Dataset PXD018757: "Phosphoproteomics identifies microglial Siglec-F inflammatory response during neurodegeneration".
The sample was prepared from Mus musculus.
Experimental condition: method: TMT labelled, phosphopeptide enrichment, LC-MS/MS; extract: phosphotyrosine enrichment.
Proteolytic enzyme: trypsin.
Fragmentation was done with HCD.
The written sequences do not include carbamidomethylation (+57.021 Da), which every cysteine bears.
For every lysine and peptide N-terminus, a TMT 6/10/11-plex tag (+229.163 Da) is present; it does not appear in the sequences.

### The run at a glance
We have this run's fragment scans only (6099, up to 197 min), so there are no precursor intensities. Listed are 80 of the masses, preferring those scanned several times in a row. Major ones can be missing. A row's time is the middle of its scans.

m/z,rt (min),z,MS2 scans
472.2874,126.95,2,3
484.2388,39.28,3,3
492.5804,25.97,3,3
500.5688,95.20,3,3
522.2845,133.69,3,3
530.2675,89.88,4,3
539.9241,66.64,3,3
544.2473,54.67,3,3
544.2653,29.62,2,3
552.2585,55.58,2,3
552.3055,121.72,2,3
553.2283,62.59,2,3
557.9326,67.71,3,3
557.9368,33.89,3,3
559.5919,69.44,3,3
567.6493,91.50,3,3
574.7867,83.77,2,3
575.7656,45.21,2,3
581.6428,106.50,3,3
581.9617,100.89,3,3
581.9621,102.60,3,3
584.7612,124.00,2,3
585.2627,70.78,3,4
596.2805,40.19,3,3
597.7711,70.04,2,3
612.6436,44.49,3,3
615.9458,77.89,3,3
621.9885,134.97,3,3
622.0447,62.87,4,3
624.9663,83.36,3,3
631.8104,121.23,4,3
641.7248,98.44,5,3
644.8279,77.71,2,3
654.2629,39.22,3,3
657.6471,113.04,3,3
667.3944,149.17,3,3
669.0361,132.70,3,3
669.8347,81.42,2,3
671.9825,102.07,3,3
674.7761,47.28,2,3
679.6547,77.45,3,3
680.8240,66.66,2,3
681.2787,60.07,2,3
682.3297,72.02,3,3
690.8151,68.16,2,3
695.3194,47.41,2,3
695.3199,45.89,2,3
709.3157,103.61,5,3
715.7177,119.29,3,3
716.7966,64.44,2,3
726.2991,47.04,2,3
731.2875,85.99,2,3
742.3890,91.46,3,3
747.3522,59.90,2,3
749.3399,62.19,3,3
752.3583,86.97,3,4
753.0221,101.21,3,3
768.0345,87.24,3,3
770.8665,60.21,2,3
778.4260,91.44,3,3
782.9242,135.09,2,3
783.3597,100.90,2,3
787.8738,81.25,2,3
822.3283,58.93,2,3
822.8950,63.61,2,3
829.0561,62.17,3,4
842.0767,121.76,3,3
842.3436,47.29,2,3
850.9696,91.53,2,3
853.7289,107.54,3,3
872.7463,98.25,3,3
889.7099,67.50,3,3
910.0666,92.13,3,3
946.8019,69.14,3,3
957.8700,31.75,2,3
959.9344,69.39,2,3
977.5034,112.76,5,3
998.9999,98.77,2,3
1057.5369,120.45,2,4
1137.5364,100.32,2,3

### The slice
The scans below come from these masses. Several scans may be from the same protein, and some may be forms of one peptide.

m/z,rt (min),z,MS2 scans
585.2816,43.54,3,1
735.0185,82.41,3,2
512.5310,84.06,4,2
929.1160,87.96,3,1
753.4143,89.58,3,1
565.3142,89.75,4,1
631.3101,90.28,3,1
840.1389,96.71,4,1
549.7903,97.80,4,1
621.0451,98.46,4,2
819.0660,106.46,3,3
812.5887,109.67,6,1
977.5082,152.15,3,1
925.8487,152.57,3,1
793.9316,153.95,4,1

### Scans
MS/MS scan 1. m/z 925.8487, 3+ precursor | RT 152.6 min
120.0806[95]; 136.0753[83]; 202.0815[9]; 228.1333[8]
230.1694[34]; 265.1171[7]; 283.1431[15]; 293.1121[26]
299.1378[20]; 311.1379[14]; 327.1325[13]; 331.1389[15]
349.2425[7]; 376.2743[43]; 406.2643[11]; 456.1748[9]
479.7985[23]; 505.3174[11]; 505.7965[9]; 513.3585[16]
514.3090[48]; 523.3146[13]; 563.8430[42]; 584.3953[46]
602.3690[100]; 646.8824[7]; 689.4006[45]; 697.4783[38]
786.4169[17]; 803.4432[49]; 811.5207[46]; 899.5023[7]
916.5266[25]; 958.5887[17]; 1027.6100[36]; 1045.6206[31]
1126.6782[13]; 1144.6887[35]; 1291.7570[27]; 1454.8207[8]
Top hit: LGLALNFSVFYYEILNSPEK
Estimated confidence: high
From: 14-3-3 protein zeta/delta (Ywhaz, P63101) (or a close relative)
Marked peaks: immonium F (120.0806); immonium Y (136.0753); int NS (202.0815); int LN (228.1333); whole tag (230.1694); int YE-CO (265.1171); int FY-CO (283.1431); int YE (293.1121); int YY-CO (299.1378); int FY (311.1379); int YY (327.1325); y(1) (376.2743); int YYE (456.1748); y(2) (505.3174); b(3) (513.3585); b(4) (584.3953); y(3) (602.3690); y(4) (689.4006); b(5) (697.4783); y(5)-NH3 (786.4169); y(5) (803.4432); b(6) (811.5207); y(6)-NH3 (899.5023); y(6) (916.5266); b(7) (958.5887); b(8)-H2O (1027.6100); b(8) (1045.6206); b(9)-H2O (1126.6782); b(9) (1144.6887); b(10) (1291.7570); b(11) (1454.8207)

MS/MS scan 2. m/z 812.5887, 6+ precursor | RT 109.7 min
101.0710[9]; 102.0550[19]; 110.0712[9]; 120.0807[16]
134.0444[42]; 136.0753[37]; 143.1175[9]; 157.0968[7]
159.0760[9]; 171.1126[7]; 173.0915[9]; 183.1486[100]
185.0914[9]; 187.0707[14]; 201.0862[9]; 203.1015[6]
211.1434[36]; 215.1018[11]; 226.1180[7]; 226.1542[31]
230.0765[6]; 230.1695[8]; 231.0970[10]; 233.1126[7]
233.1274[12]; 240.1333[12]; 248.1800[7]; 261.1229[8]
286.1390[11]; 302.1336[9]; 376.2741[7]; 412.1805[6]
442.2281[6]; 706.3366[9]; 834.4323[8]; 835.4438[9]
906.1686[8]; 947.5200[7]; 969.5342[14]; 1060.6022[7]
Top hit: no reliable match

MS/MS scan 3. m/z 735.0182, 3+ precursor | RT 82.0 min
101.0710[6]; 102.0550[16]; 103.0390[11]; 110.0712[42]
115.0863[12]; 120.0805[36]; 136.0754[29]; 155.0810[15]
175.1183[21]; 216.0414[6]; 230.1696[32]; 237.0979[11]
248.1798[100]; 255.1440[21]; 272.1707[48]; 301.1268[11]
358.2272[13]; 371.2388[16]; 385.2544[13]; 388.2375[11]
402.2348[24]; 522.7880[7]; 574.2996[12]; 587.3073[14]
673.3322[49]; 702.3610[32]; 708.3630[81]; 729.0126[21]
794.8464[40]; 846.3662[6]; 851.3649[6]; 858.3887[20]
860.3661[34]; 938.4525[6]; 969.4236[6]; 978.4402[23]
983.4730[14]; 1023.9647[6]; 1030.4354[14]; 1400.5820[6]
Top hit: QVS(ph)KM(ox)MRCY(ph)IPR
Estimated confidence: very low
Other candidates: QVS(ph)KMM(ox)RCY(ph)IPR (very low)
The peaks do not settle the modification site.
From: RIKEN cDNA 1700018B08 gene (1700018B08Rik, Q9DA83), if the peptide is right
Marked peaks for the leading candidate: immonium Q (101.0710); immonium Y (136.0754); y(1) (175.1183); immonium Y(ph) (216.0414); whole tag (230.1696); y(2)-NH3 (255.1440); y(2) (272.1707); b(1) (358.2272); y(3) (385.2544); precursor-H3PO4+++ (702.3610); b(7)++ (708.3630); precursor-H2O+++ (729.0126)

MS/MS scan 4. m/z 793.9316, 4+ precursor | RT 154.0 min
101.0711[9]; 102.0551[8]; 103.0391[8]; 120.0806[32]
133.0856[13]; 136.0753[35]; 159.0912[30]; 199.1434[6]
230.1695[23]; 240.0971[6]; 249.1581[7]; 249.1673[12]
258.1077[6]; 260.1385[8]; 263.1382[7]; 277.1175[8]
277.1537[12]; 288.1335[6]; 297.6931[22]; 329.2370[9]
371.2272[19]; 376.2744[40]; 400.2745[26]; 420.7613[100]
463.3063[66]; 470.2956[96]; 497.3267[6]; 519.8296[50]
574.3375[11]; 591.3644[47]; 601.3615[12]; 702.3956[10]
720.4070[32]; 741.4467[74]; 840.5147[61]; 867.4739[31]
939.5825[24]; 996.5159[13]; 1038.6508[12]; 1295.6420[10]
Top hit: VAPPFVVVYLIYTWGNQEFEQSK
Estimated confidence: high
From: Cytochrome b-c1 complex subunit 8 (Uqcrq, Q9CQ69)
Marked peaks: immonium Q (101.0711); immonium E (102.0551); immonium F (120.0806); immonium Y (136.0753); immonium W (159.0912); int VV (199.1434); whole tag (230.1695); int QE-H2O (240.0971); int YL-CO (249.1581); int QE (258.1077); int TW-CO (260.1385); int VY (263.1382); int EF (277.1175); int YL (277.1537); int TW (288.1335); b(1) (329.2370); y(1) (376.2744); b(2) (400.2745); y(2) (463.3063); b(3) (497.3267); y(3)-NH3 (574.3375); y(3) (591.3644); y(4)-H2O (702.3956); y(4) (720.4070); b(5) (741.4467); b(6) (840.5147); y(5) (867.4739); b(7) (939.5825); y(6) (996.5159); b(8) (1038.6508); y(9) (1295.6420)

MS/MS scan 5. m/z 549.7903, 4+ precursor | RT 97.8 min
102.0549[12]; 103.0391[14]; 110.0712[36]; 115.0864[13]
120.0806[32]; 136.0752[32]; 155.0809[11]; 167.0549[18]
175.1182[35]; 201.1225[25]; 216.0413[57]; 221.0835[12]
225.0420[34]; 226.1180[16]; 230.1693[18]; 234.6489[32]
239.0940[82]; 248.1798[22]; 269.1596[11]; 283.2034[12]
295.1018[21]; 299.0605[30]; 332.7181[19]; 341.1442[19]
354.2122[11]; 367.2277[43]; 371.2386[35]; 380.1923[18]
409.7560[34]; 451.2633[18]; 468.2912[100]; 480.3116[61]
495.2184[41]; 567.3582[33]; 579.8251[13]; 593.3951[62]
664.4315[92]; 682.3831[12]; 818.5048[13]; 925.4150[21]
Top hit: HLLAPGPQDIY(ph)DVPPVR
Estimated confidence: high
From: Breast cancer anti-estrogen resistance protein 1 (Bcar1, Q61140)
Marked peaks: immonium H (110.0712); immonium Y (136.0752); int PG (155.0809); y(1) (175.1182); immonium Y(ph) (216.0413); int PQ (226.1180); whole tag (230.1693); y(4)++ (234.6489); b(4)++ (332.7181); int PQD (341.1442); y(3)-NH3 (354.2122); b(1) (367.2277); y(3) (371.2386); int PGPQ (380.1923); b(6)++ (409.7560); y(4)-NH3 (451.2633); y(4) (468.2912); b(2) (480.3116); int PGPQD (495.2184); y(5) (567.3582); b(9)++ (579.8251); b(3) (593.3951); b(4) (664.4315); y(6) (682.3831); b(6) (818.5048); y(7) (925.4150)

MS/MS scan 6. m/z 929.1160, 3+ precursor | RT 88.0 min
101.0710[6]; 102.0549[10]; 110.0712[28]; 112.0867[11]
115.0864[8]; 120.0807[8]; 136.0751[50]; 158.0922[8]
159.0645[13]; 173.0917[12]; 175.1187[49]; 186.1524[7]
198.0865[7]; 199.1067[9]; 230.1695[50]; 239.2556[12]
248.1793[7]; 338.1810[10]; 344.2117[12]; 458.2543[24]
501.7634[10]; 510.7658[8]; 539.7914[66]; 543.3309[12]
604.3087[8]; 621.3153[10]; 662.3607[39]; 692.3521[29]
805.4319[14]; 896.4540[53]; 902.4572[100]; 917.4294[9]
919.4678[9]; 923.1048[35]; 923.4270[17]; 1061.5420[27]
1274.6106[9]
Top hit: NNYALNTAATY(ph)AEPYRPVQYR selected as M+1
Estimated confidence: fairly high
From: Plakophilin-4 (Pkp4, Q68FH0)
Marked peaks: immonium Q (101.0710); immonium E (102.0549); immonium R-NH3 (112.0867); immonium Y (136.0751); y(1)-NH3 (158.0922); int TA (173.0917); y(1) (175.1187); whole tag (230.1695); y(2) (338.1810); b(1) (344.2117); b(2) (458.2543); y(8)++ (539.7914); y(9)++ (604.3087); b(3) (621.3153); y(5) (662.3607); b(4) (692.3521); b(5) (805.4319); b(6)-NH3 (902.4572); b(6) (919.4678); precursor-NH3+++ (923.1048); y(8)-NH3 (1061.5420)

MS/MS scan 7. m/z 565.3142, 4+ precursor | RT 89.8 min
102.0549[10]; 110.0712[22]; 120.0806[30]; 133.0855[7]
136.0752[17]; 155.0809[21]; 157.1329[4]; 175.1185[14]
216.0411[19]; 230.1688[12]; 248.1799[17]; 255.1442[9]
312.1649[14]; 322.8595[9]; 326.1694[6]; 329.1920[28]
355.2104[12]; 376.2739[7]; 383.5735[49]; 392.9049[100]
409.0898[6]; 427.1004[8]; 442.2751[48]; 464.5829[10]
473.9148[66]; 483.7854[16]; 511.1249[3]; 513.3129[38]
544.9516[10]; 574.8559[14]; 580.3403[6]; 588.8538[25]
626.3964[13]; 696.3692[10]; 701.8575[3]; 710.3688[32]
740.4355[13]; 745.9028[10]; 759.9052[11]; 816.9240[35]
Top hit: RPTRPEPLY(ph)VNLALGPR
Estimated confidence: high
From: Rho GTPase-activating protein 33 (Arhgap33, Q80YF9)
Marked peaks: immonium E (102.0549); immonium Y (136.0752); int GP (155.0809); y(1) (175.1185); immonium Y(ph) (216.0411); whole tag (230.1688); y(2)-NH3 (255.1442); y(3)-NH3 (312.1649); b(6)+++ (322.8595); y(3) (329.1920); b(7)+++ (355.2104); b(8)+++ (392.9049); y(4) (442.2751); b(9)+++ (473.9148); b(6)++ (483.7854); y(5) (513.3129); b(11)+++ (544.9516); b(8)-NH3++ (580.3403); b(8)++ (588.8538); y(6) (626.3964); b(9)-NH3++ (701.8575); b(9)++ (710.3688); y(7) (740.4355); b(10)++ (759.9052); b(11)++ (816.9240)

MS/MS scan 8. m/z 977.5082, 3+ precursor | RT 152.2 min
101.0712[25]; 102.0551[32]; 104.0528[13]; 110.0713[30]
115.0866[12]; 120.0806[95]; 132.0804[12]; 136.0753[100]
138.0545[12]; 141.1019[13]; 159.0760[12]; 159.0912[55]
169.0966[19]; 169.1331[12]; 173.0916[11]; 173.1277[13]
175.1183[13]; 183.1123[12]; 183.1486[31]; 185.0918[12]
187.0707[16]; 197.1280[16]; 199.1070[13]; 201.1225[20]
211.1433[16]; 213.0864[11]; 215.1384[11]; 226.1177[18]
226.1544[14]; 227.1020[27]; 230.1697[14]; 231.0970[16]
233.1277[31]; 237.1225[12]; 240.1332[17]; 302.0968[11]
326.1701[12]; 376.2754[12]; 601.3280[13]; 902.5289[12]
Top hit: FNIQGLVIIGGFEAYTGGLELM(ox)EGR selected as M+1
Estimated confidence: low
Other candidates: RMAEEGFLTEADMALIFVNWK selected as M+1 (very low)
Different peptides fit this precursor.
From: ATP-dependent 6-phosphofructokinase, muscle type (Pfkm, P47857), if the peptide is right
Marked peaks for the leading candidate: immonium Q (101.0712); immonium E (102.0551); immonium M (104.0528); immonium F (120.0806); immonium Y (136.0753); y(1) (175.1183); whole tag (230.1697); b(6) (902.5289)

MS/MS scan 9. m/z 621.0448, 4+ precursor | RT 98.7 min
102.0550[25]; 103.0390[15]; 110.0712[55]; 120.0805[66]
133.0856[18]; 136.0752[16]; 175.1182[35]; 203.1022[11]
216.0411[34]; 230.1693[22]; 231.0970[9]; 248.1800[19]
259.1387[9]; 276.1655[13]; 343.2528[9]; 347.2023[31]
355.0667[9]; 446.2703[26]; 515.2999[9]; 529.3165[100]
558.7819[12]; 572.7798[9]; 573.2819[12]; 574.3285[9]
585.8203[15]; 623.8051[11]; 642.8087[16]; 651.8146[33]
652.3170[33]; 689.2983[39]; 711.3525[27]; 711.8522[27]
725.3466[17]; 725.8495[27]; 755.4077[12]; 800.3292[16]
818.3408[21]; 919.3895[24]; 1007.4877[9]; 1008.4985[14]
Top hit: IADPEHDHTGFLTEY(ph)VATR
Estimated confidence: high
From: Mitogen-activated protein kinase 3 (Mapk3, Q63844)
Marked peaks: immonium E (102.0550); immonium H (110.0712); immonium F (120.0805); immonium Y (136.0752); y(1) (175.1182); int TE-CO (203.1022); immonium Y(ph) (216.0411); whole tag (230.1693); int TE (231.0970); y(2)-NH3 (259.1387); y(2) (276.1655); b(1) (343.2528); y(3) (347.2023); y(4) (446.2703); b(3) (529.3165); b(8)++ (572.7798); b(8)++ isotope (573.2819); b(10)-H2O++ (642.8087); b(10)++ (651.8146); b(10)++ isotope (652.3170); y(5) (689.2983); b(11)++ (725.3466); b(11)++ isotope (725.8495); b(5) (755.4077); y(6)-H2O (800.3292); y(6) (818.3408); y(7) (919.3895); b(7) (1007.4877)

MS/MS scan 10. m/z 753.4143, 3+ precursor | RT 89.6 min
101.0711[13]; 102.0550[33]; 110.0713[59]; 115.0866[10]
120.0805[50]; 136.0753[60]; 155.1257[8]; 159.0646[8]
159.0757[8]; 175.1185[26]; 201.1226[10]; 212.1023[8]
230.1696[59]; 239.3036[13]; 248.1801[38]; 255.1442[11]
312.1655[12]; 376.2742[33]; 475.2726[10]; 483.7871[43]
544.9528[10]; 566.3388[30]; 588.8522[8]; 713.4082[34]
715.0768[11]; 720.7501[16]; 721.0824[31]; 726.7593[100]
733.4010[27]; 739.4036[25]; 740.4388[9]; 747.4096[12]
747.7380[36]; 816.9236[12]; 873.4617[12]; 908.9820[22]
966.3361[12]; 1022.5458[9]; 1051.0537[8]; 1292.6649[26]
The same neutral mass as scan 7, in a different charge state and at about the same time. Shared peaks include scan 7's b(6)++, b(8)++, b(11)++, y(1) and y(7).
Top hit: RPTRPEPLY(ph)VNLALGPR
Estimated confidence: fairly high
From: Rho GTPase-activating protein 33 (Arhgap33, Q80YF9)
Marked peaks: immonium E (102.0550); immonium Y (136.0753); y(1) (175.1185); whole tag (230.1696); y(2)-NH3 (255.1442); y(3)-NH3 (312.1655); b(6)-NH3++ (475.2726); b(6)++ (483.7871); b(8)++ (588.8522); precursor-H3PO4+++ (720.7501); precursor-H3PO4+++ isotope (721.0824); y(7) (740.4388); precursor-H2O+++ (747.4096); precursor-NH3+++ (747.7380); b(11)++ (816.9236); b(12)++ (873.4617); b(13)++ (908.9820); y(11) (1292.6649)

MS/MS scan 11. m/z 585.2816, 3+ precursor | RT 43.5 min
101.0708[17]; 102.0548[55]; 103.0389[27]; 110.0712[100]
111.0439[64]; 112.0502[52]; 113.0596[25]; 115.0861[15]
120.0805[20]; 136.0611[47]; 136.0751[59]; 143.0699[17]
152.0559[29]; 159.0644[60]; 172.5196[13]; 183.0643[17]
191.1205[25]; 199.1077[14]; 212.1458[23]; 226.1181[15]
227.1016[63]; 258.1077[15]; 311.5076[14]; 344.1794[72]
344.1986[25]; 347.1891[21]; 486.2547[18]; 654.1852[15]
Top hit: unidentified

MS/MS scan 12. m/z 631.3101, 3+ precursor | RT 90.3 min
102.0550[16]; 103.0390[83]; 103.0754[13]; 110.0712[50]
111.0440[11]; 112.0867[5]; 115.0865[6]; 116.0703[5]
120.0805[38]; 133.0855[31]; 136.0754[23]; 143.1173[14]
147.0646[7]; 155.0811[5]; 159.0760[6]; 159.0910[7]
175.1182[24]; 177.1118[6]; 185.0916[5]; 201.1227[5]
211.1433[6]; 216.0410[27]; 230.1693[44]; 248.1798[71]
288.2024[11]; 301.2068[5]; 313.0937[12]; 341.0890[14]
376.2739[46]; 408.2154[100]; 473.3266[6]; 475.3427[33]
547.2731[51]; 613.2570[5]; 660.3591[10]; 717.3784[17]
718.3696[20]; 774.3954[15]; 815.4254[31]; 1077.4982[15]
Top hit: AMDIGGTSDPY(ph)VK
Estimated confidence: high
From: Synaptotagmin-7 (Syt7, Q9R0N7)
Marked peaks: immonium Y (136.0754); int GT (159.0760); immonium Y(ph) (216.0410); whole tag (230.1693); b(1) (301.2068); int PY(ph)-CO (313.0937); int PY(ph) (341.0890); y(1) (376.2739); y(4)++ (408.2154); y(2) (475.3427); b(3) (547.2731); b(4) (660.3591); b(5) (717.3784); y(3) (718.3696); b(6) (774.3954); y(4) (815.4254); b(9) (1077.4982)

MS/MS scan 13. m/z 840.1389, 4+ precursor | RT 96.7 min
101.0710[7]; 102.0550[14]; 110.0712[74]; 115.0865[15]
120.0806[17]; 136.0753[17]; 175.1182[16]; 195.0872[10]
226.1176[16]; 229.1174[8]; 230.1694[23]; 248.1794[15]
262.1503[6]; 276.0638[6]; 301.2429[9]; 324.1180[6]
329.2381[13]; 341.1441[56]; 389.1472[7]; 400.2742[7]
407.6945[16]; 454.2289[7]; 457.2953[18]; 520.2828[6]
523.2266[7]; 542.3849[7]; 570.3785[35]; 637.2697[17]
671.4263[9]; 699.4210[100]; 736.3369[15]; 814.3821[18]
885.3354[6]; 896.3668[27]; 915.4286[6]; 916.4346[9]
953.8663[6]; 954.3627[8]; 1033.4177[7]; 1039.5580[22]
Top hit: VAGLEPQDLVEAHGTFY(ph)TSHCVNTSCR
Estimated confidence: medium
Other candidates: VAGLEPQDLVEAHGTFYTS(ph)HCVNTSCR (very low)
The peaks do not settle the modification site.
From: NAD-dependent protein deacetylase sirtuin-2 (Sirt2, Q8VDQ8), if the peptide is right
Marked peaks for the leading candidate: immonium Q (101.0710); immonium E (102.0550); immonium H (110.0712); immonium F (120.0806); immonium Y (136.0753); y(1) (175.1182); int HG (195.0872); int PQ (226.1176); int DL (229.1174); whole tag (230.1694); a(1) (301.2429); b(1) (329.2381); int PQD (341.1441); b(2) (400.2742); int PQDL (454.2289); b(3) (457.2953); y(4) (523.2266); a(4) (542.3849); b(4) (570.3785); y(5) (637.2697); a(5) (671.4263); b(5) (699.4210); y(6) (736.3369); y(14)++ (885.3354); y(7) (896.3668); y(15)++ (953.8663); y(15)++ isotope (954.3627); y(8) (1033.4177); b(8) (1039.5580)

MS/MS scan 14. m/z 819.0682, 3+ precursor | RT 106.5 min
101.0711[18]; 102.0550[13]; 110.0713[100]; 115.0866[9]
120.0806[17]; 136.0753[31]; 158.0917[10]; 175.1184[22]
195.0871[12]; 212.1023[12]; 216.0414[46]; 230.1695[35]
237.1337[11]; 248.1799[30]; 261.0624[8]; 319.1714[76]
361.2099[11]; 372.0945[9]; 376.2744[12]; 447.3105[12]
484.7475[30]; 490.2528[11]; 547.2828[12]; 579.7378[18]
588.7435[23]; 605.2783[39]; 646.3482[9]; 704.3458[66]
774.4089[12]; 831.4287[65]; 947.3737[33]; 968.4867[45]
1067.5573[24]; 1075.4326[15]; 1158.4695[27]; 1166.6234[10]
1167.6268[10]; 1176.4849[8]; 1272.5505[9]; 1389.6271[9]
Top hit: MEDVY(ph)QTLVVHGQVLDSGR
Estimated confidence: high
From: Breast cancer anti-estrogen resistance protein 1 (Bcar1, Q61140)
Marked peaks: immonium Q (101.0711); immonium E (102.0550); immonium H (110.0713); immonium Y (136.0753); y(1)-NH3 (158.0917); y(1) (175.1184); int HG (195.0871); immonium Y(ph) (216.0414); whole tag (230.1695); int VH (237.1337); y(3) (319.1714); b(1) (361.2099); int Y(ph)Q (372.0945); y(9)++ (484.7475); b(2) (490.2528); y(5) (547.2828); b(3) (605.2783); y(6) (646.3482); b(4) (704.3458); y(7) (774.4089); y(8) (831.4287); b(5) (947.3737); y(9) (968.4867); y(10) (1067.5573); b(6) (1075.4326); b(7)-H2O (1158.4695); y(11) (1166.6234); y(11) isotope (1167.6268); b(7) (1176.4849)

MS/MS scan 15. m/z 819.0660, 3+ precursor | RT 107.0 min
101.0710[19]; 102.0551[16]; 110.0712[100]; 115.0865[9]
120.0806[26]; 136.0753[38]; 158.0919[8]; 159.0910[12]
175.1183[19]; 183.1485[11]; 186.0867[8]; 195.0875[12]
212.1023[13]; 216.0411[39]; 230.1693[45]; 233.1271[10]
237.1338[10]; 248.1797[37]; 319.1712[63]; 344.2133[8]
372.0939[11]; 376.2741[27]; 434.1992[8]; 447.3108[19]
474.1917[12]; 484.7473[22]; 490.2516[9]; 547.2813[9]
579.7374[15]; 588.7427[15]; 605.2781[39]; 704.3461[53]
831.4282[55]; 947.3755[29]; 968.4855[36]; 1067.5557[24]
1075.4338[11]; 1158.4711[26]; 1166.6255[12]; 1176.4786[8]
Same precursor as scan 14. Shared peaks include scan 14's y(1), y(3), y(5), y(8), y(9), y(9)++, y(10) and y(11).
Top hit: MEDVY(ph)QTLVVHGQVLDSGR
Estimated confidence: high
From: Breast cancer anti-estrogen resistance protein 1 (Bcar1, Q61140)
Marked peaks: immonium Q (101.0710); immonium E (102.0551); immonium H (110.0712); immonium Y (136.0753); y(1)-NH3 (158.0919); y(1) (175.1183); int GQ (186.0867); int HG (195.0875); immonium Y(ph) (216.0411); whole tag (230.1693); int VH (237.1338); y(3) (319.1712); int Y(ph)Q (372.0939); y(4) (434.1992); y(9)++ (484.7473); b(2) (490.2516); y(5) (547.2813); b(3) (605.2781); b(4) (704.3461); y(8) (831.4282); b(5) (947.3755); y(9) (968.4855); y(10) (1067.5557); b(6) (1075.4338); b(7)-H2O (1158.4711); y(11) (1166.6255); b(7) (1176.4786)

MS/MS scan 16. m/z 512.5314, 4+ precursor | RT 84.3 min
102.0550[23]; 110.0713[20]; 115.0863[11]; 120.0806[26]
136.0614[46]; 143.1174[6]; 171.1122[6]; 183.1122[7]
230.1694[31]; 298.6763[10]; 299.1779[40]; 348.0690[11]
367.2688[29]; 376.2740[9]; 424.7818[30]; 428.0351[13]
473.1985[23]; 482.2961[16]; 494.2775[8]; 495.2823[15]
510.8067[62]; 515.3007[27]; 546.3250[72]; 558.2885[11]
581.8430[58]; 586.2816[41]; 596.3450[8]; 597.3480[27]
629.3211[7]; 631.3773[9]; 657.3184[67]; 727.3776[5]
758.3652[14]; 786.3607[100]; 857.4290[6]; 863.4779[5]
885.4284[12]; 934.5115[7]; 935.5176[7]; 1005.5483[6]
Top hit: Y(ph)LAEVAAGDDKK
Estimated confidence: high
From: 14-3-3 protein zeta/delta (Ywhaz, P63101)
Marked peaks: immonium E (102.0550); int VA-CO (143.1174); int VA (171.1122); whole tag (230.1694); y(2)++ (367.2688); y(1) (376.2740); y(3)++ (424.7818); b(1) (473.1985); y(4)++ (482.2961); y(5)++ (510.8067); y(6)++ (546.3250); a(2) (558.2885); y(7)++ (581.8430); b(2) (586.2816); a(3) (629.3211); y(8)++ (631.3773); b(3) (657.3184); a(4) (758.3652); b(4) (786.3607); a(5) (857.4290); b(5) (885.4284)

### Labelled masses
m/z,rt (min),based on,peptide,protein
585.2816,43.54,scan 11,unknown,-
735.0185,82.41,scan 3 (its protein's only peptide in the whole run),QVS(ph)KM(ox)MRCY(ph)IPR (only a guess),"RIKEN cDNA 1700018B08 gene (Q9DA83), if the peptide is right (rests on one peptide)"
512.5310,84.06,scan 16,Y(ph)LAEVAAGDDKK,Ywhaz
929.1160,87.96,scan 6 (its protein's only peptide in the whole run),NNYALNTAATY(ph)AEPYRPVQYR selected as M+1,Pkp4 (rests on one peptide)
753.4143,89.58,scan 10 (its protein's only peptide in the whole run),RPTRPEPLY(ph)VNLALGPR,Arhgap33 (rests on one peptide)
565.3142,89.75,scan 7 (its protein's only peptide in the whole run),RPTRPEPLY(ph)VNLALGPR,Arhgap33 (rests on one peptide)
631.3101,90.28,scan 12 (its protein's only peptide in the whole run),AMDIGGTSDPY(ph)VK,Syt7 (rests on one peptide)
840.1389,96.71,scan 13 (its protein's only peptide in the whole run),VAGLEPQDLVEAHGTFY(ph)TSHCVNTSCR (uncertain),"Sirt2, if the peptide is right (rests on one peptide)"
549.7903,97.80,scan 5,HLLAPGPQDIY(ph)DVPPVR,Bcar1
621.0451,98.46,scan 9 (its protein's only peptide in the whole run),IADPEHDHTGFLTEY(ph)VATR,Mapk3 (rests on one peptide)
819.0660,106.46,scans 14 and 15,MEDVY(ph)QTLVVHGQVLDSGR,Bcar1
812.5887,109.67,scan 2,unknown,-
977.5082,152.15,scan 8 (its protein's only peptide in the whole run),FNIQGLVIIGGFEAYTGGLELM(ox)EGR selected as M+1 (only a guess),"Pfkm, if the peptide is right (rests on one peptide)"
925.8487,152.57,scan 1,LGLALNFSVFYYEILNSPEK,Ywhaz (or a close relative)
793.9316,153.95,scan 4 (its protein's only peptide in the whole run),VAPPFVVVYLIYTWGNQEFEQSK,Uqcrq (rests on one peptide)

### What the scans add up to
- Scans 1 and 16: 2 peptides of 14-3-3 protein zeta/delta (Ywhaz, P63101). These scans cover residues 128-139 and 168-187 of its 245 residues. 1 of the peptides could also come from a close relative.
- Scans 5, 14 and 15: 2 peptides of Breast cancer anti-estrogen resistance protein 1 (Bcar1, Q61140). These scans cover residues 243-259 and 552-570 of its 874 residues.